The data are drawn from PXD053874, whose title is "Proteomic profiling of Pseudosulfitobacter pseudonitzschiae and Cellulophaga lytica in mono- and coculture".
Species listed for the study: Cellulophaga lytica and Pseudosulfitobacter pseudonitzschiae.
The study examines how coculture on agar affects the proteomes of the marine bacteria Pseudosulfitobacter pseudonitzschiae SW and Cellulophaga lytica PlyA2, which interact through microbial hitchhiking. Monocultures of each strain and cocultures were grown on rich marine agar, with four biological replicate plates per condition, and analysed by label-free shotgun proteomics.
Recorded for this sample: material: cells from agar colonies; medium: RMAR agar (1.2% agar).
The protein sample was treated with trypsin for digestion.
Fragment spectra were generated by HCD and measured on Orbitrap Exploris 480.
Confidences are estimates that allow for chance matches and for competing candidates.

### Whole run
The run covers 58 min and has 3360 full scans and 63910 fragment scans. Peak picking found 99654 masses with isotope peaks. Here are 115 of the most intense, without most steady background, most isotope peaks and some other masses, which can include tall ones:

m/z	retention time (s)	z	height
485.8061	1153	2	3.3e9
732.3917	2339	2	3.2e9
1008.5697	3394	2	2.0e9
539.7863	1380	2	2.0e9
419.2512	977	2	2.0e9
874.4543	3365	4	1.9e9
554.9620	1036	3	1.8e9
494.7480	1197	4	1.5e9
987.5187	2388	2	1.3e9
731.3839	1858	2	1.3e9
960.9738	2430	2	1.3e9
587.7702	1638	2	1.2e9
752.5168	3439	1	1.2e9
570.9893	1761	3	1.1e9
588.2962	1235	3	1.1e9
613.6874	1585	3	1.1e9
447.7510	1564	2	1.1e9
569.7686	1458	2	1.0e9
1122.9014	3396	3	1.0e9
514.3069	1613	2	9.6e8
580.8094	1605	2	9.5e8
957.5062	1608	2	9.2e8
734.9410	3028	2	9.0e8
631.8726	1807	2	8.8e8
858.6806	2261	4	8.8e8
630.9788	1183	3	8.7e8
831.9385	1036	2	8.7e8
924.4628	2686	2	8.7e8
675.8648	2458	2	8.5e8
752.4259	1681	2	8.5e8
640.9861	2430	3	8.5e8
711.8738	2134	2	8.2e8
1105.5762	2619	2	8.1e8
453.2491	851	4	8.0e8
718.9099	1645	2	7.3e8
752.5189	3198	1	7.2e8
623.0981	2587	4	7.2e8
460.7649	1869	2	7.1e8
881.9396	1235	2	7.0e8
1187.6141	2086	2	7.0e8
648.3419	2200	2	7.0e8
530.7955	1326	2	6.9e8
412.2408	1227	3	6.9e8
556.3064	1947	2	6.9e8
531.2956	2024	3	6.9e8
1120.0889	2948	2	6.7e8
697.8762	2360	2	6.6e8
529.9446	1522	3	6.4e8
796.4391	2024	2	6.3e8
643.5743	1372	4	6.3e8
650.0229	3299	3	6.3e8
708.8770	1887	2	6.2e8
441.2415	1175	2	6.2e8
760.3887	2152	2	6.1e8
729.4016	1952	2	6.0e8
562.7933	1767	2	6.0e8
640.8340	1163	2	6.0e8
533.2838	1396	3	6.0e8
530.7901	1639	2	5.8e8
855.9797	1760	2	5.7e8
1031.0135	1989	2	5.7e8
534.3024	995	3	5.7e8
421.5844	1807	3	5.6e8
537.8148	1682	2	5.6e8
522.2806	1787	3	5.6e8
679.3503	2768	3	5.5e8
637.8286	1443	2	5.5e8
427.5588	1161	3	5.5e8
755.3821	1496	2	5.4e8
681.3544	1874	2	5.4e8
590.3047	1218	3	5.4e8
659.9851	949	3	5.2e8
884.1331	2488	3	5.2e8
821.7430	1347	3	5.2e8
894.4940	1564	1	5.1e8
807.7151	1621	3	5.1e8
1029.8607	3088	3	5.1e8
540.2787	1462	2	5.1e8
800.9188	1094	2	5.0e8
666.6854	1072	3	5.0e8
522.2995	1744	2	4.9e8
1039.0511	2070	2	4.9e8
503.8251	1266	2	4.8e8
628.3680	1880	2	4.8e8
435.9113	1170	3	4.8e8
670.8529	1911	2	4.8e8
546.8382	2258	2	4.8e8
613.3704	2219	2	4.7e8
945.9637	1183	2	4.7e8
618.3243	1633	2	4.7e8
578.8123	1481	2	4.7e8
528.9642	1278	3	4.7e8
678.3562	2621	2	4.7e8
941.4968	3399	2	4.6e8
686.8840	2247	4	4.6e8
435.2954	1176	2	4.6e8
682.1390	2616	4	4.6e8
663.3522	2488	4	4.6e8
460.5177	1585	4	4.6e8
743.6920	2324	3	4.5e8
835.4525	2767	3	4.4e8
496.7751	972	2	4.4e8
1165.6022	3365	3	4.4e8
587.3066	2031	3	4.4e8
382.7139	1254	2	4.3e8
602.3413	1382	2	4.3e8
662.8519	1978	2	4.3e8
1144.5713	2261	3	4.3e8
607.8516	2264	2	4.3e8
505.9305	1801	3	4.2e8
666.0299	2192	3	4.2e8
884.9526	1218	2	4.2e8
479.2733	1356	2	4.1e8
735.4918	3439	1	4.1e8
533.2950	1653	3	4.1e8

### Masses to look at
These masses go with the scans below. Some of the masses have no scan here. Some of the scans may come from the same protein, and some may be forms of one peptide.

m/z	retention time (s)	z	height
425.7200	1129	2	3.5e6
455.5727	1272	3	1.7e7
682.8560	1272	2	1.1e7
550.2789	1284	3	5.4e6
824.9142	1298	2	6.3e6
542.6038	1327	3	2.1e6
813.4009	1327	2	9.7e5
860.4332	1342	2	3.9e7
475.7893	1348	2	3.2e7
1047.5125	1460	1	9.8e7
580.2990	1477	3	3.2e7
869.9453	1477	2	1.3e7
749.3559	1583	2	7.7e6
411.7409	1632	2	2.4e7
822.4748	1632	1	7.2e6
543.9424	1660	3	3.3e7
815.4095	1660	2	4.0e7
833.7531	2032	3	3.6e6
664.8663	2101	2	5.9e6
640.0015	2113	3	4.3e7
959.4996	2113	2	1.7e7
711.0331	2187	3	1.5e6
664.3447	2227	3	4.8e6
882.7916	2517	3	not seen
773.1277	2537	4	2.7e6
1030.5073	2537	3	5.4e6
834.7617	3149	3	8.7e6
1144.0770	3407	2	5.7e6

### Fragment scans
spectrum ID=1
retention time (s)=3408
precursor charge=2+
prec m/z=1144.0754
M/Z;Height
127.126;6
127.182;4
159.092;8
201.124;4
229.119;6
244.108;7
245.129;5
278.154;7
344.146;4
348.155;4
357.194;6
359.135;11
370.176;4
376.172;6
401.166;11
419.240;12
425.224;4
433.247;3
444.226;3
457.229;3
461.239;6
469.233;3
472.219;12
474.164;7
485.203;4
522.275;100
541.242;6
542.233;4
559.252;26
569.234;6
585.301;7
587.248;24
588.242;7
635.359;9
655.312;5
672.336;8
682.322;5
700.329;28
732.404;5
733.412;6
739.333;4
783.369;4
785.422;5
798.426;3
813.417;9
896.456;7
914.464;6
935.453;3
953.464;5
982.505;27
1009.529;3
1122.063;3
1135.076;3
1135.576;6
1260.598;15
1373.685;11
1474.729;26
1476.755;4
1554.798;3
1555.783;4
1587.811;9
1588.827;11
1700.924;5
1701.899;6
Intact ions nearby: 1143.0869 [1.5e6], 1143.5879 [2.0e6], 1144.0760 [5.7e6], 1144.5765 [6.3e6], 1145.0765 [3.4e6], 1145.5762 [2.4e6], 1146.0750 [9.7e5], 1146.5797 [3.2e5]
Ions assigned:
ion	m/z
y4	522.28
b6	700.33
y8	982.51
a5	559.25
y12	1474.73
b5	587.25
y10	1260.60
int(LDGW)	472.22
y11	1373.69
b4	401.17
y13 13C	1588.83
int(DGW)	359.14
y13	1587.81
y5	635.36
b7	813.42
immonium W	159.09
a6	672.34
b8-H2O	896.46
int(GW)	244.11
y2	278.15
precursor-H2O(2+) 13C	1135.58
int(GWL)	357.19
b2	229.12
b5-H2O	569.23
b8	914.46
int(PFM)	376.17
int(PSYI)	461.24
int(PF)	245.13
a7	785.42
b6-H2O	682.32
a2	201.12
b3	344.15
y3	425.22
int(YPS)	348.16
y6	798.43
b9-H2O	1009.53
precursor-H2O(2+)	1135.08
Proposed peptide: DLDGWLITLDYPSYIPFMK
Certainty: very high
Protein: Oligopeptidase A (Celly_2107, F0REF3)

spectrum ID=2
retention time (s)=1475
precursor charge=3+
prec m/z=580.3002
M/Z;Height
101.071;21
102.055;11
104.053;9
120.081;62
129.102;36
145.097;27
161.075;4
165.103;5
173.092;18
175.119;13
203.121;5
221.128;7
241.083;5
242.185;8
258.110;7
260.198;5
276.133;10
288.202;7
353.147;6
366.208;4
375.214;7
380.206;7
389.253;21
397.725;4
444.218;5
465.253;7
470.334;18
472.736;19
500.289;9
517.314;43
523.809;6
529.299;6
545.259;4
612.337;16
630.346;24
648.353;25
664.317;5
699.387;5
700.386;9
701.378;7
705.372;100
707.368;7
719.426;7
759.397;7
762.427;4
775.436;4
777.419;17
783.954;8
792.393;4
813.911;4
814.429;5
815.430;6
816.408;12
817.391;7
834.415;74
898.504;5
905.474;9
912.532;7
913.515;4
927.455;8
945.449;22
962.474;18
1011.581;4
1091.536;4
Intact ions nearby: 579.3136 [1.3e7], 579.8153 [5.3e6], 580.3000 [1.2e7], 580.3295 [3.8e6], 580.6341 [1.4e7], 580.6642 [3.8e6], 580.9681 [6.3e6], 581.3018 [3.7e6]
Ions assigned:
ion	m/z
y6	705.37
y7	834.42
immonium F	120.08
y4	517.31
int(AT-CO)	145.10
y5	648.35
b6	630.35
y8-NH3	945.45
y3	389.25
immonium Q	101.07
y8-H2O(2+)	472.74
int(AT)	173.09
y8	962.47
b7	777.42
b6-H2O	612.34
y1	175.12
y7-H2O	816.41
immonium E	102.06
int(FQ)	276.13
y4-NH3	500.29
b8	905.47
immonium M	104.05
b2	242.19
y7-NH3	817.39
y2	288.20
int(QE)	258.11
b7-H2O	759.40
b7-H2O(2+)	380.21
b5	529.30
b10	1091.54
Proposed peptide: IKESATFQEGMQTLR
Certainty: very high
Protein: Oligopeptidase A (Celly_2107, F0REF3)

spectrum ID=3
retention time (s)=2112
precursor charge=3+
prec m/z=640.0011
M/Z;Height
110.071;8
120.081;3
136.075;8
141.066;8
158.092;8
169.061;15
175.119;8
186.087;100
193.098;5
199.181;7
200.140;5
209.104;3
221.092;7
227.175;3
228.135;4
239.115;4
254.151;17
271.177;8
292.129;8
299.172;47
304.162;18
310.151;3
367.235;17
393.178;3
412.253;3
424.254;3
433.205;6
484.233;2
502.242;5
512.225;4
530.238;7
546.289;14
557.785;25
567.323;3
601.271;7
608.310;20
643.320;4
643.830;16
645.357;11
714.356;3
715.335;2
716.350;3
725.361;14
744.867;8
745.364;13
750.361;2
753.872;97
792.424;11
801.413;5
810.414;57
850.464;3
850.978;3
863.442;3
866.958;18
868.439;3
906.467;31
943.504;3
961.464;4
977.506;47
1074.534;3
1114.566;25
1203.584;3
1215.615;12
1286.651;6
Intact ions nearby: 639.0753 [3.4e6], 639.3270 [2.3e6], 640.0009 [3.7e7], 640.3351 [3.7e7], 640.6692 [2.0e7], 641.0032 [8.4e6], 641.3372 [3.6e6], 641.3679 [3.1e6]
Ions assigned:
ion	m/z
b2	186.09
y13(2+)	753.87
y14(2+)	810.41
b3	299.17
y8	977.51
y7	906.47
y9(2+)	557.79
y9	1114.57
y10(2+)	608.31
y15(2+)	866.96
y2	304.16
y11(2+)	643.83
b2-NH3	169.06
y12(2+)	725.36
y4	546.29
y13-NH3(2+)	745.36
y10	1215.62
y5	645.36
y6	792.42
y1	175.12
y13-H2O(2+)	744.87
immonium Y	136.08
a3	271.18
immonium H	110.07
int(GYA)	292.13
a2	158.09
int(LL-CO)	199.18
int(GY)	221.09
y3	433.21
y11	1286.65
y14-H2O(2+)	801.41
int(GY-CO)	193.10
int(NL-CO)	200.14
int(TH)	239.12
int(NL)	228.14
immonium F	120.08
int(HA)	209.10
int(LL)	227.18
b4	412.25
b16-H2O(2+)	863.44
int(GYAT)	393.18
y12-H2O(2+)	716.35
int(ATH)	310.15
Proposed peptide: ANLLGYATHANFVLEER
Certainty: very high
Protein: Oligopeptidase A (Celly_2107, F0REF3)

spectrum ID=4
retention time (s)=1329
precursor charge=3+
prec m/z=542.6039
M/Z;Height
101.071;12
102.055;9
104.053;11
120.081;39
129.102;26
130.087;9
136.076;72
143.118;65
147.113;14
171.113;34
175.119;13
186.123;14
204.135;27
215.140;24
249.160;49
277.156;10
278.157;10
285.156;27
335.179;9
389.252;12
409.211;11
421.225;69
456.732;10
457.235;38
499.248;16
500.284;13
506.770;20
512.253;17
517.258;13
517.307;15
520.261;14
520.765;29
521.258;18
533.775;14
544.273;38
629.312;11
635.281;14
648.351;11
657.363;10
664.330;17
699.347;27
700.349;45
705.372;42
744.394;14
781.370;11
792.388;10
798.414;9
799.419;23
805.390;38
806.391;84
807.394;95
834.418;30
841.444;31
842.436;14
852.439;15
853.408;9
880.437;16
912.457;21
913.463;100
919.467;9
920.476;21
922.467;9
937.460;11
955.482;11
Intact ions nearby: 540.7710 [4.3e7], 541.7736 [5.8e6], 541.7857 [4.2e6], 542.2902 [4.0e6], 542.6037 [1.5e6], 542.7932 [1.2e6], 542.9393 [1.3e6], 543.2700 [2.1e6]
Against scan 2, this peptide measures about 113.09 Da lighter. Shared peaks include that scan's y1, y3, y4, y5, y6 and y7. Moved by the same mass: that scan's b6 to 517.26 (b5 here), b7 to 664.33 (b6 here), b8 to 792.39 (b7 here).
Ions assigned:
ion	m/z
y6	705.37
immonium F	120.08
y7	834.42
b6	664.33
b5-H2O	499.25
y4	517.31
y3-H2O(2+)	186.12
y4-NH3	500.28
b5	517.26
y1	175.12
y3	389.25
immonium Q	101.07
y5	648.35
immonium M	104.05
b7	792.39
immonium E	102.06
Proposed peptide: KESATFQEGMQTLR
Certainty: very high
Protein: Oligopeptidase A (Celly_2107, F0REF3)

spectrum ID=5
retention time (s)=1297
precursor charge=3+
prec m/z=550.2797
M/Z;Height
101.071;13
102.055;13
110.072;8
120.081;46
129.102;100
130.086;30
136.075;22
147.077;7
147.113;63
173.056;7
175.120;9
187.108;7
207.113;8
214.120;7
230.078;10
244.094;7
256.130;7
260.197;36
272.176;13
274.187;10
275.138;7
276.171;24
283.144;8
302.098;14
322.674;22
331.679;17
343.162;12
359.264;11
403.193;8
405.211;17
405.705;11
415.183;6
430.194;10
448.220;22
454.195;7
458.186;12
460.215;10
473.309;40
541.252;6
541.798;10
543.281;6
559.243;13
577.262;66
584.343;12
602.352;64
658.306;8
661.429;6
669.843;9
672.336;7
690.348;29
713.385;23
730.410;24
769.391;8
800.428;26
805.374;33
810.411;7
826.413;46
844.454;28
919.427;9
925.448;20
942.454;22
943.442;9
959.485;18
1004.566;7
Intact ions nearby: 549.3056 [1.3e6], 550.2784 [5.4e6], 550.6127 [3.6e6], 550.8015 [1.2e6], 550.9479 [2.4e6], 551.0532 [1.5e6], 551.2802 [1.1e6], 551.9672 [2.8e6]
Ions assigned:
ion	m/z
y1-H2O	129.10
b5	577.26
y5	602.35
y1	147.11
immonium F	120.08
y4	473.31
y2	260.20
b7	805.37
y1-NH3	130.09
b6	690.35
y7	844.45
b2	276.17
y6	730.41
y6-NH3	713.39
y8-NH3	942.45
b4	448.22
y8	959.49
int(GDE)	302.10
immonium Q	101.07
immonium E	102.06
int(LDN)	343.16
y5-H2O	584.34
y3	359.26
int(KGDE)	430.19
b8(2+)	460.22
int(DN)	230.08
b7(2+)	403.19
b6-H2O	672.34
int(NV)	214.12
int(EN)	244.09
int(GD)	173.06
int(GDEL)	415.18
Proposed peptide: FKGDELDNQENVLK
Certainty: very high
Protein: Oligopeptidase A (Celly_2107, F0REF3)

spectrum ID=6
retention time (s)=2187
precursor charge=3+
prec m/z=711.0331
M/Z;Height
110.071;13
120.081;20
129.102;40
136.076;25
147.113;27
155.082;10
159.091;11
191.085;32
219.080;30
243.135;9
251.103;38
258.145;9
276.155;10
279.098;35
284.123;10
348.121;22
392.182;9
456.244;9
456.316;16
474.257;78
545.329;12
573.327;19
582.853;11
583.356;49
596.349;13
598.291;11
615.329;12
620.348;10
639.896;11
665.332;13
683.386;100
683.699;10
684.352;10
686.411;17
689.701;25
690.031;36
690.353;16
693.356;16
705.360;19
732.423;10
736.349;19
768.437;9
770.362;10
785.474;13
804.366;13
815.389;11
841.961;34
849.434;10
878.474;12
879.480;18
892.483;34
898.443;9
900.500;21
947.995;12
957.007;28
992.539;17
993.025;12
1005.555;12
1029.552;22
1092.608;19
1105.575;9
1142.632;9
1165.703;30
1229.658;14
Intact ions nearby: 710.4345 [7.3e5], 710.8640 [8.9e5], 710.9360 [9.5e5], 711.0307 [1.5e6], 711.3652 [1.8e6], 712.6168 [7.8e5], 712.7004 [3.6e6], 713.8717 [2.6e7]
Ions assigned:
ion	m/z
y1-H2O	129.10
precursor-CH4SO(3+) 13C	690.03
y15(2+)	892.48
y14(2+)	841.96
a2	191.09
b2	219.08
y16(2+)	957.01
y1	147.11
precursor-CH4SO(3+)	689.70
b3	348.12
immonium F	120.08
y9	1092.61
precursor-NH3(3+)	705.36
y17(2+)	992.54
y10	1229.66
immonium H	110.07
y8	1005.56
y10(2+)	615.33
y16-H2O(2+)	948.00
b14(2+)	815.39
y2	276.16
b3-CH4SO	284.12
b2-CH4SO	155.08
int(TPEK)	456.24
y2-H2O	258.15
Proposed peptide: M[Oxidation]AETPEKVHSFLNELLEK
Certainty: very high
Protein: Oligopeptidase A (Celly_2107, F0REF3)

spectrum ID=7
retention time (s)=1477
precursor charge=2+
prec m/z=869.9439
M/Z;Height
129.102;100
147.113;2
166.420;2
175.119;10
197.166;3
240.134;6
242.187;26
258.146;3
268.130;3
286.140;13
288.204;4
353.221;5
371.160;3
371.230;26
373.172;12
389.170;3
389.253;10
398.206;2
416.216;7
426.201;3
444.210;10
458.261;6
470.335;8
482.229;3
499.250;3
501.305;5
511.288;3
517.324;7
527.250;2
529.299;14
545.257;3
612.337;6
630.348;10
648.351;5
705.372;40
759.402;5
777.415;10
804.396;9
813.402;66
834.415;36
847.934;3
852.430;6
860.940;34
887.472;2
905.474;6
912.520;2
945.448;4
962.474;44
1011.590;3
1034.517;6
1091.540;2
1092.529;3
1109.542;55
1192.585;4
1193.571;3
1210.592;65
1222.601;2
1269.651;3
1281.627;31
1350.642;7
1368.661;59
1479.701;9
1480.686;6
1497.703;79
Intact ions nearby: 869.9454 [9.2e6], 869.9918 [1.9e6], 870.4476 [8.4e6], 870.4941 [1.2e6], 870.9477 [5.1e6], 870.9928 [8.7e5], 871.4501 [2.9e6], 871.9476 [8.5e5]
Same neutral mass as scan 2, at another charge and at about the same time. Shared peaks include that scan's b10, y1, y2, y3, y5, y6, y7 and y8.
Ions assigned:
ion	m/z
y13	1497.70
y14(2+)	813.40
y10	1210.59
y12	1368.66
y9	1109.54
y8	962.47
y6	705.37
y7	834.42
precursor-H2O(2+)	860.94
y11	1281.63
b2	242.19
b3	371.23
b5	529.30
y1	175.12
y3	389.25
b6	630.35
b7	777.42
y14-H2O(2+)	804.40
y13-H2O	1479.70
int(KESA)	416.22
b12	1350.64
b8	905.47
b9	1034.52
y13-NH3	1480.69
b4	458.26
b6-H2O	612.34
int(KE-H2O)	240.13
b3-H2O	353.22
y5	648.35
a5	501.31
b7-H2O	759.40
y8-NH3	945.45
y2	288.20
y10-H2O	1192.59
int(KE)	258.15
int(ESAT)	389.17
b5-H2O	511.29
y10-NH3	1193.57
b8-H2O	887.47
b10	1091.54
Proposed peptide: IKESATFQEGMQTLR
Certainty: very high
Protein: Oligopeptidase A (Celly_2107, F0REF3)
Likely co-fragmented peptide: TAEAINKVDNNVPLIK (2+), giving y1 147.11, b4 373.17, y4 470.34, y8 912.52, y9 1011.59, b12 1269.65

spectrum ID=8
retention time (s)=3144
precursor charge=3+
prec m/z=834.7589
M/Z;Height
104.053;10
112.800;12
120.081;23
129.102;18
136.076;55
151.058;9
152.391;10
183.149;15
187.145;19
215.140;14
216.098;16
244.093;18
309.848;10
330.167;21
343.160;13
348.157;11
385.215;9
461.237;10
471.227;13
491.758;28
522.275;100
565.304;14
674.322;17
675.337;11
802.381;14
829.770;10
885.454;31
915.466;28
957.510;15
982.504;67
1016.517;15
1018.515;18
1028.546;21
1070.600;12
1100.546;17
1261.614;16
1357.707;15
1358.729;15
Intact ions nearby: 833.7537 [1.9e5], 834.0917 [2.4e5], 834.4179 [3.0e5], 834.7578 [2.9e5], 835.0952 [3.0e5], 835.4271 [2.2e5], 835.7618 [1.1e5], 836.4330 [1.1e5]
Compared with scan 1, the neutral mass is about 215.12 Da heavier. Shared peaks include that scan's y4 and y8. Moved by the same mass: scan 1's b5 to 802.38 (b7 here), b6 to 915.47 (b8 here), b7 to 1028.55 (b9 here).
Ions assigned:
ion	m/z
y4	522.28
y8	982.50
immonium Y	136.08
y7	885.45
b8	915.47
y8(2+)	491.76
immonium F	120.08
int(TLD)	330.17
b9	1028.55
int(IT-CO)	187.15
y1-H2O	129.10
b12	1357.71
b7	802.38
int(IT)	215.14
b10(2+)	565.30
int(YPS)	348.16
immonium M	104.05
Proposed peptide: SKDLDGWLITLDYPSYIPFMK
Certainty: high
Protein: Oligopeptidase A (Celly_2107, F0REF3)

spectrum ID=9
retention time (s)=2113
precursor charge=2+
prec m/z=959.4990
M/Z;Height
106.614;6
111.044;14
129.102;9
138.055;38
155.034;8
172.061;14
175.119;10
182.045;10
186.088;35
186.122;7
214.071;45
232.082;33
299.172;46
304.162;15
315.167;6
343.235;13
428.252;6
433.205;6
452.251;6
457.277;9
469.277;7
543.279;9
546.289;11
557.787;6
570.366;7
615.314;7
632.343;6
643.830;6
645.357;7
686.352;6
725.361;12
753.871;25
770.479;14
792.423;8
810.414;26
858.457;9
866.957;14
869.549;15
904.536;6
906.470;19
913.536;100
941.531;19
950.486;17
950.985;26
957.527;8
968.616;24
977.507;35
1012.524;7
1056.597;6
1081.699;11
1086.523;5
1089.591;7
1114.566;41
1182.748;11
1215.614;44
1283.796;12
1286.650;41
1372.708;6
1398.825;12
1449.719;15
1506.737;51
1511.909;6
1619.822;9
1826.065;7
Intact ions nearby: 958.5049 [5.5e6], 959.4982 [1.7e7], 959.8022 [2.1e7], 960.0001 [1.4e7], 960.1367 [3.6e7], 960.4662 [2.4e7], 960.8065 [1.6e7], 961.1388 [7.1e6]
The same neutral mass as scan 3, at another charge and at about the same time. The peaks in common include scan 3's y9(2+), y10, y11, y11(2+), y12(2+), y13(2+), y14(2+) and y15(2+).
Ions assigned:
ion	m/z
y13	1506.74
b3	299.17
y10	1215.61
y11	1286.65
y9	1114.57
b2	186.09
y8	977.51
precursor-NH3(2+)	950.99
y14(2+)	810.41
y13(2+)	753.87
y7	906.47
precursor-H2O(2+)	950.49
y2	304.16
y12	1449.72
y15(2+)	866.96
y12(2+)	725.36
y4	546.29
y1	175.12
y14	1619.82
y6	792.42
y5	645.36
b5	469.28
b10	1012.52
b6-NH3	615.31
y11(2+)	643.83
y3	433.21
b5-NH3	452.25
b6	632.34
b7-NH3	686.35
y9(2+)	557.79
b13	1372.71
Proposed peptide: ANLLGYATHANFVLEER
Certainty: very high
Protein: Oligopeptidase A (Celly_2107, F0REF3)

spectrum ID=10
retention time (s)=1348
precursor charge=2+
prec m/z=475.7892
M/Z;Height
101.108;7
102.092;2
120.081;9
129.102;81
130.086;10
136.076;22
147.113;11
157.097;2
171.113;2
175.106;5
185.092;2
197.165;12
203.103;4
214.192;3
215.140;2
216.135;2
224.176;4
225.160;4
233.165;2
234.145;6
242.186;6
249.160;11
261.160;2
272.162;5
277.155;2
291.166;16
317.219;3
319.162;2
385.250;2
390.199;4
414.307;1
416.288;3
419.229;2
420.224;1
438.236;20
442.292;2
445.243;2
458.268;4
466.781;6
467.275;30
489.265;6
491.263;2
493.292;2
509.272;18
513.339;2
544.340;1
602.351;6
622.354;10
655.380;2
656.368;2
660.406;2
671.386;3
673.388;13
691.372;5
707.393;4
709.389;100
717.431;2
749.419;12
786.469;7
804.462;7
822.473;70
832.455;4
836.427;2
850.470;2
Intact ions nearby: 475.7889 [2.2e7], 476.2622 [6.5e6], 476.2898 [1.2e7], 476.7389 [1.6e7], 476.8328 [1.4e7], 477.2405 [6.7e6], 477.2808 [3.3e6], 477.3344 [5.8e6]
Ions assigned:
ion	m/z
y7	709.39
y1-H2O	129.10
y8	822.47
precursor-NH3(2+)	467.28
y4	438.24
y5	509.27
y3	291.17
y1	147.11
y6	622.35
y1-NH3	130.09
immonium F	120.08
b8	804.46
a1	101.11
y2	234.15
b2	242.19
precursor-H2O(2+)	466.78
y7-H2O	691.37
int(SLA)	272.16
b2-NH3	225.16
b2-H2O	224.18
a2	214.19
b6	660.41
y2-H2O	216.14
int(SLAF)	419.23
y5-H2O	491.26
b5	513.34
b7	717.43
y4-H2O	420.22
Proposed peptide: KLSLAFGSK
Certainty: very high
Protein: Oligopeptidase A (Celly_2107, F0REF3)
Likely co-fragmented peptide: TTFLVAGDK (2+), giving b2 203.10, y3 319.16, y4 390.20, y5 489.27, y6 602.35, y7 749.42, y8 850.47

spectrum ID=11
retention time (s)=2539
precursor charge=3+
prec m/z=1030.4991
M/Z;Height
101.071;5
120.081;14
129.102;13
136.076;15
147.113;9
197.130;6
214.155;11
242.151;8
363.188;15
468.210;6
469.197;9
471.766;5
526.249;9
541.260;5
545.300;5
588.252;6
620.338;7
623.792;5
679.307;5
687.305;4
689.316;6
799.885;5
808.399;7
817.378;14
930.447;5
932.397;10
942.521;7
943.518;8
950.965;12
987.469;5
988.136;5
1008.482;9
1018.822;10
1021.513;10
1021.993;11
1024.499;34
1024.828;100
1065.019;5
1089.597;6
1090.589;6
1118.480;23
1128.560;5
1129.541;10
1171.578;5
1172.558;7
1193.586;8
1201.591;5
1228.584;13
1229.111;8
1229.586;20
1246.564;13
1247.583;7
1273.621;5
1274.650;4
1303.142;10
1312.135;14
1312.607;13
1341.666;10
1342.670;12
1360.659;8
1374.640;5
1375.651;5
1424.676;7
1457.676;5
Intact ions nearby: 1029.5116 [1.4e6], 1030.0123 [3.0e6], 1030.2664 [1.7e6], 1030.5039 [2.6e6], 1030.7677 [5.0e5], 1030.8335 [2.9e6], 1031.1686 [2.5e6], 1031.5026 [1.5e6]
Ions assigned:
ion	m/z
precursor-NH3(3+)	1024.83
precursor-H2O(3+)	1024.50
y9	1118.48
b11-NH3	1229.59
immonium Y	136.08
y3	363.19
immonium F	120.08
y7	817.38
b11-H2O	1228.58
y10	1246.56
y1-H2O	129.10
y16(2+)	950.97
b12-NH3	1342.67
a2	214.16
y19(2+)	1129.54
b12-H2O	1341.67
y8	932.40
y1	147.11
y17(2+)	1008.48
y4	526.25
b4-NH3	469.20
y20(2+)	1193.59
y21(2+)	1229.11
b2	242.15
y24(2+)	1424.68
y13(2+)	808.40
b10-NH3	1172.56
y5	689.32
b4-H2O	468.21
b11(2+)	623.79
y13-NH3(2+)	799.89
b13-NH3	1457.68
b10-H2O	1171.58
y11 13C	1375.65
y11-NH3(2+)	679.31
y11	1374.64
y18(2+)	1065.02
b19-NH3(2+)	1128.56
b22-H2O(2+)	1273.62
a1	101.07
b6-NH3	687.31
Proposed peptide: QLEDFAKELDGIDQLQKWDGAYYSEK
Certainty: very high
Protein: Oligopeptidase A (Celly_2107, F0REF3)

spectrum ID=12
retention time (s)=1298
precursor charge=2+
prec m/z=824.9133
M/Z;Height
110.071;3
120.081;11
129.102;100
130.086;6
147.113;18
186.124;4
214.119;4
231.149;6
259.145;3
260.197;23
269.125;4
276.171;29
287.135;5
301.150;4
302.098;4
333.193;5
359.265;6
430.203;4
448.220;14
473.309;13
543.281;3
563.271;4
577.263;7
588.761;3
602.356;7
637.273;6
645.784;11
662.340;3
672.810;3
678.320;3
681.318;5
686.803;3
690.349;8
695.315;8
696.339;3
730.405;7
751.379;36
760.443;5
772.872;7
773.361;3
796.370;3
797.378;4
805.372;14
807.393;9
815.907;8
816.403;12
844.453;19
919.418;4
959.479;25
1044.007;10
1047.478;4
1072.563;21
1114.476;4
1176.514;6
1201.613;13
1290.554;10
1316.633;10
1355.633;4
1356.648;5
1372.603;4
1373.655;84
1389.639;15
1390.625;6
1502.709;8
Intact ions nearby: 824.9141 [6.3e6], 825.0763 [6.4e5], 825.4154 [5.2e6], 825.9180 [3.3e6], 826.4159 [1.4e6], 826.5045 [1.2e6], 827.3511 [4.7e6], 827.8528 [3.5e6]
The same neutral mass as scan 5, at another charge and at about the same time. The peaks in common include that scan's y1, y2, y3, y4, y5, y6, y7 and y8.
Ions assigned:
ion	m/z
y1-H2O	129.10
y12	1373.66
y13(2+)	751.38
b2	276.17
y8	959.48
y2	260.20
y9	1072.56
y7	844.45
y1	147.11
b12	1389.64
b7	805.37
b4	448.22
y4	473.31
y10	1201.61
precursor-NH3(2+)	816.40
b11(2+)	645.78
immonium F	120.08
b11	1290.55
y11	1316.63
b12(2+)	695.32
b6	690.35
precursor-H2O(2+)	815.91
b13	1502.71
y6	730.41
y5	602.36
b5	577.26
y1-NH3	130.09
b10	1176.51
b11-NH3(2+)	637.27
y3	359.27
b3	333.19
int(NV)	214.12
b4-H2O	430.20
y12-H2O	1355.63
b8	919.42
int(KG)	186.12
b9	1047.48
b12-NH3	1372.60
int(KGD)	301.15
int(GDE)	302.10
b12-NH3(2+)	686.80
b10(2+)	588.76
b2-NH3	259.15
y12-H2O(2+)	678.32
Proposed peptide: FKGDELDNQENVLK
Certainty: very high
Protein: Oligopeptidase A (Celly_2107, F0REF3)

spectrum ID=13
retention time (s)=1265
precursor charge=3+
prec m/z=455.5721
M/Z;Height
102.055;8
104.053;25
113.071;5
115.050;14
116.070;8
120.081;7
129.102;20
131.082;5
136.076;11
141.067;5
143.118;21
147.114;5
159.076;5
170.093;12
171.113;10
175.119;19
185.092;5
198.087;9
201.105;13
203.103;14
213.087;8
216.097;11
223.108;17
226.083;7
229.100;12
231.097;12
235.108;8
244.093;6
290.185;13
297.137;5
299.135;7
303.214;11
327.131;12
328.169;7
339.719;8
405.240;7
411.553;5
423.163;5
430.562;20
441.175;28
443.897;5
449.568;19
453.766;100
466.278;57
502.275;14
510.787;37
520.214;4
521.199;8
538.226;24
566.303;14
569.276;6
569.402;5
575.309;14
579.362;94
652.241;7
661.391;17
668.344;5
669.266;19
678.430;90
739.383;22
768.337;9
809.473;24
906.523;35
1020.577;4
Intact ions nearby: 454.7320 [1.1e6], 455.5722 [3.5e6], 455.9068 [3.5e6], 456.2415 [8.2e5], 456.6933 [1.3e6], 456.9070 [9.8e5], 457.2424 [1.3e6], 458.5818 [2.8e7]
Ions assigned:
ion	m/z
y7(2+)	453.77
y4	579.36
y5	678.43
y3	466.28
y8(2+)	510.79
y7	906.52
b5-H2O	441.18
immonium M	104.05
b6-H2O	538.23
y6	809.47
y1	175.12
b7-H2O	669.27
precursor-H2O(3+)	449.57
y9(2+)	575.31
b2	115.05
int(TE-CO)	203.10
y8-NH3(2+)	502.28
y9-H2O(2+)	566.30
y4(2+)	290.19
int(PM-CO)	201.11
b4-H2O	327.13
int(TE)	231.10
int(PM)	229.10
immonium Y	136.08
y2	303.21
b3	216.10
b3-H2O	198.09
b8-H2O	768.34
int(TE-H2O)	213.09
y5(2+)	339.72
immonium E	102.06
int(EN-H2O)	226.08
int(PMV)	328.17
y6(2+)	405.24
int(EN)	244.09
int(GT)	159.08
int(GT-CO)	131.08
int(GT-H2O)	141.07
y8	1020.58
Proposed peptide: GGTENPMVLYKR
Certainty: very high
Protein: Oligopeptidase A (Celly_2107, F0REF3)

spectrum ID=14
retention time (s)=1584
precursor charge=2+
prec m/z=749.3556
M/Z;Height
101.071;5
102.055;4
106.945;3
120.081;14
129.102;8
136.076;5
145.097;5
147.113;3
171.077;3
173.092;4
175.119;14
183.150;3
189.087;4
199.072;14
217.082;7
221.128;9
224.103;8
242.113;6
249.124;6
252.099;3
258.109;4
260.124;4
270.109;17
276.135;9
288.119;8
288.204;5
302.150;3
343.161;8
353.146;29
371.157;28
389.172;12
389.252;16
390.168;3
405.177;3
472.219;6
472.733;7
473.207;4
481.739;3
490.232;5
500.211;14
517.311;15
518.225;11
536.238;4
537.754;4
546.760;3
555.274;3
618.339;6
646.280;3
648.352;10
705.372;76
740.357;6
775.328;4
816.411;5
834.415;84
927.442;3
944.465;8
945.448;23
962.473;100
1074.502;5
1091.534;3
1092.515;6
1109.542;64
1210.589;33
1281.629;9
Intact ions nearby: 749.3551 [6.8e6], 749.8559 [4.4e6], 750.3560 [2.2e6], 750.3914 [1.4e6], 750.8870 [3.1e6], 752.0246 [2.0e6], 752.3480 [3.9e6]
Compared with scan 4, the neutral mass is about 128.09 Da lighter. The peaks in common include scan 4's y1, y3, y4, y5, y6 and y7. Shifted by that mass: that scan's b6 to 536.24 (b5 here).
Ions assigned:
ion	m/z
y8	962.47
y7	834.42
y6	705.37
y9	1109.54
y10	1210.59
b4-H2O	371.16
y8-NH3	945.45
b3-H2O	270.11
y3	389.25
y4	517.31
y1	175.12
immonium F	120.08
b2-H2O	199.07
b5-H2O	518.23
y5	648.35
int(TF-CO)	221.13
y11	1281.63
int(FQ)	276.14
y8-H2O	944.47
b3	288.12
b2	217.08
y8-H2O(2+)	472.73
y9-NH3	1092.52
int(TF)	249.12
y2	288.20
int(AT-CO)	145.10
y7-H2O	816.41
immonium Q	101.07
int(QE)	258.11
a2	189.09
int(AT)	173.09
b5	536.24
a1	102.06
b7-H2O	775.33
a3	260.12
y9(2+)	555.27
b6-H2O	646.28
int(FQE)	405.18
y9-NH3(2+)	546.76
y9-H2O	1091.53
y8(2+)	481.74
Proposed peptide: ESATFQEGMQTLR
Certainty: very high
Protein: Oligopeptidase A (Celly_2107, F0REF3)

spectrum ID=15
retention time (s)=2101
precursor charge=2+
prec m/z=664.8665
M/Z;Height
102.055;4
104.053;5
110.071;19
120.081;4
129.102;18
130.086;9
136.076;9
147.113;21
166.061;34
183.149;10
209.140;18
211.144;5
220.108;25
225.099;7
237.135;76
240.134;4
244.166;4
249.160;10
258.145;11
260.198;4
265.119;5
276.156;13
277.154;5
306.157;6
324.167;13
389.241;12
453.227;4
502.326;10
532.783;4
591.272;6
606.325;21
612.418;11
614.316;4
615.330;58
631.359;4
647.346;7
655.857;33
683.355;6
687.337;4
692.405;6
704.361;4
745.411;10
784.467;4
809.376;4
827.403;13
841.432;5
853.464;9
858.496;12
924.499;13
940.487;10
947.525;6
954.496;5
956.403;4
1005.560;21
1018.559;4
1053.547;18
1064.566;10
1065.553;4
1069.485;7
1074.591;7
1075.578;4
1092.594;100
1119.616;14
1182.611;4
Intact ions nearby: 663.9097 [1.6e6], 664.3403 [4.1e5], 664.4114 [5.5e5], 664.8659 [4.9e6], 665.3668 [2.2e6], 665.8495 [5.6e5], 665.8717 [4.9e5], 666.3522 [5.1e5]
Compared with scan 6, this peptide measures about 802.36 Da lighter. Recurring here: scan 6's y1, y2, y8, y9 and y10(2+).
Ions assigned:
ion	m/z
y9	1092.59
b2	237.14
y10(2+)	615.33
precursor-H2O(2+)	655.86
y10-H2O(2+)	606.33
y8	1005.56
y1	147.11
immonium H	110.07
y1-H2O	129.10
a2	209.14
b3	324.17
b7	827.40
y2	276.16
y3	389.24
y7	858.50
y2-H2O	258.15
y6	745.41
b8	940.49
y4	502.33
y1-NH3	130.09
int(HS)	225.10
y9-H2O	1074.59
b3-H2O	306.16
b10	1182.61
y9-NH3	1075.58
b4-H2O	453.23
immonium F	120.08
immonium E	102.06
y5	631.36
Proposed peptide: VHSFLNELLEK
Certainty: very high
Protein: Oligopeptidase A (Celly_2107, F0REF3)
Likely co-fragmented peptide: LYEAGLITYMR (2+), giving b2 277.15, y5 683.36, y7 853.46, y8 924.50, y9 1053.55

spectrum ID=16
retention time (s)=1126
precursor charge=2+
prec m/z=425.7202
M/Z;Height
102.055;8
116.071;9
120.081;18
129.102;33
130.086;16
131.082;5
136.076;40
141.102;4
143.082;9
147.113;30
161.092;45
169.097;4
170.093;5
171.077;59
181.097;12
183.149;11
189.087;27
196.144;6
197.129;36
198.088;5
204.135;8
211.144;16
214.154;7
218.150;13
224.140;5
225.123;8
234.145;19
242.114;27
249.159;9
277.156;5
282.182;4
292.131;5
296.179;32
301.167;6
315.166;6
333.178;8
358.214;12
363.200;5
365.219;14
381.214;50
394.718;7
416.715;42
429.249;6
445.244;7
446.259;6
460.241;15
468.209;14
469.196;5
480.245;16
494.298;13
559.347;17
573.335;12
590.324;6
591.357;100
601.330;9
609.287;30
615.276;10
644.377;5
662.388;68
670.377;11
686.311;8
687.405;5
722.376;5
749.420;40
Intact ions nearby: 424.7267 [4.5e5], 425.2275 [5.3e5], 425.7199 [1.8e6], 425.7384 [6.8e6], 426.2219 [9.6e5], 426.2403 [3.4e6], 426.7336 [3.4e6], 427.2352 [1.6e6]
Ions assigned:
ion	m/z
precursor-H2O(2+)	416.72
y1-H2O	129.10
y1	147.11
y5	609.29
immonium F	120.08
y1-NH3	130.09
y4	480.25
b4-H2O	468.21
y3	365.22
y2	218.15
b5-H2O	615.28
immonium E	102.06
b2-NH3	225.12
b6-H2O	686.31
a2	214.15
b4-NH3	469.20
y6	722.38
b2-H2O	224.14
Proposed peptide: QLEDFAK
Certainty: very high
Protein: Oligopeptidase A (Celly_2107, F0REF3)
Likely co-fragmented peptide: TSAPIFSK (2+), giving b2 189.09, y2 234.15, y3 381.21, y4 494.30, y6 662.39, y7 749.42

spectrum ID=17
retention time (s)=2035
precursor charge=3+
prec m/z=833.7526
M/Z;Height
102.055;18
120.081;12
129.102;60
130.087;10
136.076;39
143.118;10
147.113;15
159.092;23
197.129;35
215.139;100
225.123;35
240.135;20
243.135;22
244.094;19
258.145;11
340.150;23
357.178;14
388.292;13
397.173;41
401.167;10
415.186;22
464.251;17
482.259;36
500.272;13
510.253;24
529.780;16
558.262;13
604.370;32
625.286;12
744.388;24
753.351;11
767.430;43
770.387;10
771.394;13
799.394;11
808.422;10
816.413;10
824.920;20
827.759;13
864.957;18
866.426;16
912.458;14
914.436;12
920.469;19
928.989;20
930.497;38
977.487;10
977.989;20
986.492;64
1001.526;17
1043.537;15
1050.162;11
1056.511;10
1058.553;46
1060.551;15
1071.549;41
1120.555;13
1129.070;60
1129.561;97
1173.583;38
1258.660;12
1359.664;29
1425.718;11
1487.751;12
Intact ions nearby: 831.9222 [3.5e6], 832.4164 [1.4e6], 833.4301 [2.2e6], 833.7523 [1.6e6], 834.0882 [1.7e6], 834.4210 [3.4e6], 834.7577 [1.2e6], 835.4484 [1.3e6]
Ions assigned:
ion	m/z
a2	215.14
y16(2+)	986.49
y19(2+)	1129.07
y1-H2O	129.10
y9	1058.55
y6	767.43
y18(2+)	1071.55
b4-H2O	397.17
immonium Y	136.08
y10	1173.58
y7	930.50
b2-H2O	225.12
y5	604.37
y11	1359.66
y12(2+)	744.39
b5-H2O	510.25
b3-H2O	340.15
immonium W	159.09
b2	243.14
b4	415.19
y15(2+)	928.99
y16-NH3(2+)	977.99
int(EK-H2O)	240.14
y15-NH3(2+)	920.47
int(DQ)	244.09
y14(2+)	864.96
a1	102.06
y8	1001.53
b8-H2O	866.43
y9(2+)	529.78
y1	147.11
int(IDQ)	357.18
y3	388.29
y19-NH3(2+)	1120.56
precursor-H2O(3+)	827.76
b6-H2O	625.29
y12	1487.75
int(EK)	258.15
b7-H2O	753.35
y13-H2O(2+)	799.39
y16-H2O(2+)	977.49
y13(2+)	808.42
y1-NH3	130.09
int(DGID)	401.17
Proposed peptide: ELDGIDQLQKWDGAYYSEKLK
Certainty: very high
Protein: Oligopeptidase A (Celly_2107, F0REF3)

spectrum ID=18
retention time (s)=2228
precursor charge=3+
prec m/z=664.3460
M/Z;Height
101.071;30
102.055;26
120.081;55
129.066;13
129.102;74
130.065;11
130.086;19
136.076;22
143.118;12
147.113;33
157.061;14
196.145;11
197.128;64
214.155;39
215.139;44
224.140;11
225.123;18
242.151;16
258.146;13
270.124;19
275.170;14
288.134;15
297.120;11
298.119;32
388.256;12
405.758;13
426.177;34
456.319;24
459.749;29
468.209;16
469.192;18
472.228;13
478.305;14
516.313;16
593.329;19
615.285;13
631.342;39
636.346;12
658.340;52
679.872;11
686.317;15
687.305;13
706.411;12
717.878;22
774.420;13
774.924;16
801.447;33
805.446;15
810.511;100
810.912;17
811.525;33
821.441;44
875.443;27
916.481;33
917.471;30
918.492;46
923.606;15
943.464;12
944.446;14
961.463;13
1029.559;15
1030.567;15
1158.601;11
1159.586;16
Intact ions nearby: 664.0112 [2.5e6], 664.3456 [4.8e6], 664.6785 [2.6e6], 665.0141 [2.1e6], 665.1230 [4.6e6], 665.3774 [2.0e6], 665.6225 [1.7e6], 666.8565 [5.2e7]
Ions assigned:
ion	m/z
y1-H2O	129.10
immonium F	120.08
precursor-NH3(3+)	658.34
y5	631.34
a2	214.16
y1	147.11
y8	916.48
y7	801.45
a1	101.07
immonium E	102.06
y1-NH3	130.09
b2-NH3	225.12
b4-NH3	469.19
b2	242.15
y4	516.31
b4-H2O	468.21
b6-H2O	686.32
y9 13C	1030.57
y9	1029.56
y2	275.17
b8	961.46
b6-NH3	687.31
b8-H2O(2+)	472.23
y2-NH3	258.15
y3	388.26
y10	1158.60
b2-H2O	224.14
Proposed peptide: QLEDFAKELDGIDQLQK selected as M+1
Certainty: very high
Protein: Oligopeptidase A (Celly_2107, F0REF3)

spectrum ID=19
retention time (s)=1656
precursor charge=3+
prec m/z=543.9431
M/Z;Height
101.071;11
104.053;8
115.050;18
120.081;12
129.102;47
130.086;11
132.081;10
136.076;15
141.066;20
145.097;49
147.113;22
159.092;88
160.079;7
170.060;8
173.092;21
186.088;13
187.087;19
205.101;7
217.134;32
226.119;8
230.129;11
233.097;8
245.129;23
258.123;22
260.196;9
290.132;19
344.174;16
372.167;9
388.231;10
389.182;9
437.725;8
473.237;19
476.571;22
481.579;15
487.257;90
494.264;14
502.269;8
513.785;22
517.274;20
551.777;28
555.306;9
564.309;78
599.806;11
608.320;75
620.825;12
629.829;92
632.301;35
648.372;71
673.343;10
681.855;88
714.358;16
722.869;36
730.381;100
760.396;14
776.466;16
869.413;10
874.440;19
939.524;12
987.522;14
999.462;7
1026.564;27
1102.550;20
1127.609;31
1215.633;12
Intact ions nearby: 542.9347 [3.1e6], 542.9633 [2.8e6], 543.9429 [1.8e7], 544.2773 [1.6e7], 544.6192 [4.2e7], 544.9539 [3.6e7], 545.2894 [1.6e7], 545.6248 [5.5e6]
Ions assigned:
ion	m/z
y10(2+)	629.83
immonium W	159.09
y9(2+)	564.31
y5	648.37
y1-H2O	129.10
y11(2+)	722.87
y9	1127.61
y8	1026.56
y1	147.11
y8(2+)	513.79
b2	115.05
y11-NH3(2+)	714.36
a4	344.17
y6	776.47
immonium Y	136.08
b3	186.09
y7	939.52
y10-H2O(2+)	620.83
immonium Q	101.07
y1-NH3	130.09
b4	372.17
y2	260.20
int(PQY)	389.18
y9-H2O(2+)	555.31
immonium M	104.05
int(PQYI)	502.27
Proposed peptide: GGAWMTSYKPQYIK
Certainty: very high
Protein: Oligopeptidase A (Celly_2107, F0REF3)
Likely co-fragmented peptide: TAPFLDLNKDEVNR (3+), giving b2 173.09, y3 388.23, y4 517.27, y5 632.30, y6 760.40, y7 874.44, y8 987.52, y9 1102.55, y10 1215.63

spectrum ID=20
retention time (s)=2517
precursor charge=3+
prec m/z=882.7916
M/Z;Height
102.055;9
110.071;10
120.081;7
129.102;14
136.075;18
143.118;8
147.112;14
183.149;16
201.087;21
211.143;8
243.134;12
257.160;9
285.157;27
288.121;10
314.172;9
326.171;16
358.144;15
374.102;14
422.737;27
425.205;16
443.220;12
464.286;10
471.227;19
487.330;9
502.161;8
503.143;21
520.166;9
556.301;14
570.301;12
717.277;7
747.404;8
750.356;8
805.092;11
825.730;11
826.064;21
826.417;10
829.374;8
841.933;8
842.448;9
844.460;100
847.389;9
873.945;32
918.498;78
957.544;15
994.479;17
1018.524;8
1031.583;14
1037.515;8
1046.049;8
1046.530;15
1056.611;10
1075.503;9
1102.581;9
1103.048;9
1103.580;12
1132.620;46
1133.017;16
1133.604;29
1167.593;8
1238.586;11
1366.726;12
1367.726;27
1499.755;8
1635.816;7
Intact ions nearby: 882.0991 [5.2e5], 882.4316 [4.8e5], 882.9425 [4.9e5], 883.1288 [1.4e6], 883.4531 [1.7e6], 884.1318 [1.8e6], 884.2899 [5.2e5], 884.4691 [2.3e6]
Ions assigned:
ion	m/z
y7	844.46
y7(2+)	422.74
b2	201.09
int(IPME)	471.23
immonium Y	136.08
b4-H2O	425.21
y8	957.54
int(PME)	358.14
y1-H2O	129.10
y1	147.11
b5	556.30
b4	443.22
int(PMELV)	570.30
immonium H	110.07
y9	1056.61
int(TGE)	288.12
a1	102.06
b3	314.17
y4	487.33
y19(2+)	1102.58
y2-H2O	257.16
y18(2+)	1046.05
y18-NH3(2+)	1037.52
y6	747.40
immonium F	120.08
Proposed peptide: EALELFATHYQTGEVIPMELVQK
Certainty: high
Protein: Oligopeptidase A (Celly_2107, F0REF3)

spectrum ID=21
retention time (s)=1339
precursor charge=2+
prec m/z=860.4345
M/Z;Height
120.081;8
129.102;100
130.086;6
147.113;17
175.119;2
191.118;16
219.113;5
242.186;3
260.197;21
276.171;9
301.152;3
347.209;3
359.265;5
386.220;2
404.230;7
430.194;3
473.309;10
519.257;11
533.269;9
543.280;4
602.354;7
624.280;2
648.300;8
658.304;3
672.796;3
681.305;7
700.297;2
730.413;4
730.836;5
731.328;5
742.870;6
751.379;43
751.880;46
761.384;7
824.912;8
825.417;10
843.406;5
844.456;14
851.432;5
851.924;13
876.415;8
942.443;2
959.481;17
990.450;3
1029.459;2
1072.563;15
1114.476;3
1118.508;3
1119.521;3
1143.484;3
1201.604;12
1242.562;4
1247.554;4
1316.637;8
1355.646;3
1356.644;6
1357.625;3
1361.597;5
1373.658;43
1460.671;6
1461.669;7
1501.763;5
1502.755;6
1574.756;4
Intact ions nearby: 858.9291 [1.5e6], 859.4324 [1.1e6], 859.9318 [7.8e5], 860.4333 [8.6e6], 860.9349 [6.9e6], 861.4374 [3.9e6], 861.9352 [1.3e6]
Against scan 5, the neutral mass is about 71.04 Da heavier. Recurring here: that scan's y1, y2, y3, y4, y5, y6, y7 and y8. Moved by the same mass: that scan's b2 to 347.21 (b3 here), b4 to 519.26 (b5 here), b5 to 648.30 (b6 here), b6 to 761.38 (b7 here), b7 to 876.42 (b8 here).
Ions assigned:
ion	m/z
y1-H2O	129.10
y13(2+) 13C	751.88
y13(2+)	751.38
y12	1373.66
y2	260.20
y8	959.48
y1	147.11
a2	191.12
y9	1072.56
y7	844.46
precursor-NH3(2+)	851.92
y10	1201.60
b5	519.26
y4	473.31
y14(2+) 13C	825.42
int(FK)	276.17
immonium F	120.08
b6	648.30
b8	876.42
y14(2+)	824.91
y11	1316.64
b7	761.38
b4	404.23
b13 13C	1461.67
b12(2+)	681.31
y5	602.35
y13-NH3(2+)	742.87
y1-NH3	130.09
y13 13C	1502.76
b13	1460.67
b12	1361.60
b2	219.11
y3	359.27
precursor-H2O(2+)	851.43
y13	1501.76
b13(2+)	730.84
y6	730.41
b11	1247.55
int(KGD)	301.15
b3	347.21
b8-NH3(2+)	430.19
y2-H2O	242.19
b12-NH3(2+)	672.80
y12-H2O	1355.65
b9	990.45
b10	1118.51
b11(2+)	624.28
b4-H2O	386.22
Proposed peptide: AFKGDELDNQENVLK
Certainty: very high
Protein: Oligopeptidase A (Celly_2107, F0REF3)

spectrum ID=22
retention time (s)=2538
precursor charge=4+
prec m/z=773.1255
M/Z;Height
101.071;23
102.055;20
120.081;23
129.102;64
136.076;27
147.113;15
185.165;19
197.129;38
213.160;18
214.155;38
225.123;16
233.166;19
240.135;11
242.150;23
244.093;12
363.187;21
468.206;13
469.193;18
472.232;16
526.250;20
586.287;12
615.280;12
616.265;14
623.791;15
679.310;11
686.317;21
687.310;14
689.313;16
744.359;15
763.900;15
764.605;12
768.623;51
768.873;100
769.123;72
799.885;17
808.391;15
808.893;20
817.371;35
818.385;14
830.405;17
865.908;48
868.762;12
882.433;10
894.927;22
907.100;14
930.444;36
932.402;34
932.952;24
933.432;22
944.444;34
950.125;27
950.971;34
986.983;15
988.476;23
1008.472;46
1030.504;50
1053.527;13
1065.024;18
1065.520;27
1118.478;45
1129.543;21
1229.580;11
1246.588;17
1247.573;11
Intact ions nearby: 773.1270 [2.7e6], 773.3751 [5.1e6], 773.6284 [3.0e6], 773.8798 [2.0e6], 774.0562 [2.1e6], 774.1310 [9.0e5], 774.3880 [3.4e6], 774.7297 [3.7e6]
Same neutral mass as scan 11, at another charge and at about the same time. Shared peaks include that scan's y7, y8, y9, y13(2+), y16(2+), y17(2+), y18(2+) and y19(2+).
Ions assigned:
ion	m/z
precursor-NH3(4+)	768.87
precursor-NH3(4+) 13C	769.12
y1-H2O	129.10
precursor-H2O(4+)	768.62
y14(2+)	865.91
y17(2+)	1008.47
y9	1118.48
a2	214.16
y7	817.37
y8	932.40
b8-NH3	944.44
y16(2+)	950.97
immonium Y	136.08
y18(2+) 13C	1065.52
y24(3+)	950.13
b2	242.15
immonium F	120.08
a1	101.07
b6-H2O	686.32
y3	363.19
y19(2+)	1129.54
y13(2+) 13C	808.89
immonium E	102.06
y4	526.25
b4-NH3	469.19
y18(2+)	1065.02
y13-NH3(2+)	799.89
b11	1246.59
b2-NH3	225.12
b8-H2O(2+)	472.23
y5	689.31
b11(2+)	623.79
y13(2+)	808.39
y12(2+)	744.36
y1	147.11
y23(3+)	907.10
b5-NH3	616.27
b4-H2O	468.21
y22(3+)	868.76
b5-H2O	615.28
b10-H2O(2+)	586.29
int(DQ)	244.09
y11-NH3(2+)	679.31
b11-NH3	1229.58
Proposed peptide: QLEDFAKELDGIDQLQKWDGAYYSEK
Certainty: very high
Protein: Oligopeptidase A (Celly_2107, F0REF3)

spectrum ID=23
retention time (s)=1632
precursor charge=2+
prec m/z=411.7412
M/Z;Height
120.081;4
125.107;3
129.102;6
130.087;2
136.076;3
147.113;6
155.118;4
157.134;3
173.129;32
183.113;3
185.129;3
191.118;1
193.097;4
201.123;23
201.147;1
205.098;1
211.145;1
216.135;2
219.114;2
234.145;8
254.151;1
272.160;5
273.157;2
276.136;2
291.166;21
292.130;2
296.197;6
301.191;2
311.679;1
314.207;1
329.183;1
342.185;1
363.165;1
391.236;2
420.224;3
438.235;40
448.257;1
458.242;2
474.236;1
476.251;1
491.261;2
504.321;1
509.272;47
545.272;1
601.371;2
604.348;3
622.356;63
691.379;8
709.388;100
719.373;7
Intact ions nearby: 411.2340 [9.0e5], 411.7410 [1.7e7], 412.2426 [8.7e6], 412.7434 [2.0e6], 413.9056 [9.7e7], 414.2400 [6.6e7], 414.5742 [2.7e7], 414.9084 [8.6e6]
Compared with scan 10, the neutral mass is about 128.10 Da lighter. Shared peaks include that scan's y1, y2, y3, y4, y5, y6 and y7.
Ions assigned:
ion	m/z
y7	709.39
y6	622.36
y5	509.27
y4	438.24
a2	173.13
b2	201.12
y3	291.17
y7-H2O	691.38
y2	234.15
b3-H2O	296.20
y1	147.11
y1-H2O	129.10
int(SLA)	272.16
immonium F	120.08
int(LA)	185.13
b2-H2O	183.11
y6-H2O	604.35
int(LA-CO)	157.13
y4-H2O	420.22
y2-H2O	216.14
y3-H2O	273.16
y1-NH3	130.09
int(AFG)	276.14
y5-H2O	491.26
int(FGS)	292.13
int(AF)	219.11
int(FG)	205.10
int(AFGS)	363.17
b3	314.21
int(SLA-H2O)	254.15
int(AF-CO)	191.12
y6(2+)	311.68
Proposed peptide: LSLAFGSK
Certainty: very high
Protein: Oligopeptidase A (Celly_2107, F0REF3)

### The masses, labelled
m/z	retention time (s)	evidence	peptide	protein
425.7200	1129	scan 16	QLEDFAK	Oligopeptidase A (F0REF3)
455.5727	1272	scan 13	GGTENPMVLYKR	Oligopeptidase A (F0REF3)
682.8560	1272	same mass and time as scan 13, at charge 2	GGTENPMVLYKR	Oligopeptidase A (F0REF3)
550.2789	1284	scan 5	FKGDELDNQENVLK	Oligopeptidase A (F0REF3)
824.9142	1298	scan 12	FKGDELDNQENVLK	Oligopeptidase A (F0REF3)
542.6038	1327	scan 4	KESATFQEGMQTLR	Oligopeptidase A (F0REF3)
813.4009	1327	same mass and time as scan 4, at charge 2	KESATFQEGMQTLR	Oligopeptidase A (F0REF3)
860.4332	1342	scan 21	AFKGDELDNQENVLK	Oligopeptidase A (F0REF3)
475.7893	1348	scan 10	KLSLAFGSK	Oligopeptidase A (F0REF3)
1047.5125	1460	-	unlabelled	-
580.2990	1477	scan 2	IKESATFQEGMQTLR	Oligopeptidase A (F0REF3)
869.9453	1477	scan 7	IKESATFQEGMQTLR	Oligopeptidase A (F0REF3)
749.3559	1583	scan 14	ESATFQEGMQTLR	Oligopeptidase A (F0REF3)
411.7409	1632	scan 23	LSLAFGSK	Oligopeptidase A (F0REF3)
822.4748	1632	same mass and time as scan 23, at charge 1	LSLAFGSK	Oligopeptidase A (F0REF3)
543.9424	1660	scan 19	GGAWMTSYKPQYIK	Oligopeptidase A (F0REF3)
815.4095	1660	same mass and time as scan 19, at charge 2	GGAWMTSYKPQYIK	Oligopeptidase A (F0REF3)
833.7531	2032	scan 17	ELDGIDQLQKWDGAYYSEKLK	Oligopeptidase A (F0REF3)
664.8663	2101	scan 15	VHSFLNELLEK	Oligopeptidase A (F0REF3)
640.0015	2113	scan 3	ANLLGYATHANFVLEER	Oligopeptidase A (F0REF3)
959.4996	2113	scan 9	ANLLGYATHANFVLEER	Oligopeptidase A (F0REF3)
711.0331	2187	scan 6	M[Oxidation]AETPEKVHSFLNELLEK	Oligopeptidase A (F0REF3)
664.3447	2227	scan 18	QLEDFAKELDGIDQLQK selected as M+1	Oligopeptidase A (F0REF3)
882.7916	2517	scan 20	EALELFATHYQTGEVIPMELVQK	Oligopeptidase A (F0REF3)
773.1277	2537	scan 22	QLEDFAKELDGIDQLQKWDGAYYSEK	Oligopeptidase A (F0REF3)
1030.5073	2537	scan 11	QLEDFAKELDGIDQLQKWDGAYYSEK	Oligopeptidase A (F0REF3)
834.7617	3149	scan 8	SKDLDGWLITLDYPSYIPFMK	Oligopeptidase A (F0REF3)
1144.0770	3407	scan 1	DLDGWLITLDYPSYIPFMK	Oligopeptidase A (F0REF3)

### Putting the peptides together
- Scans 1, 2, 3, 4, 5, 6, 7, 8, 9, 10, 11, 12, 13, 14, 15, 16, 17, 18, 19, 20, 21, 22 and 23: 19 peptides of Oligopeptidase A (Celly_2107, F0REF3). These scans cover residues 203-223, 233-256, 265-299, 310-337, 414-427, 506-543 and 642-653 of its 671 residues.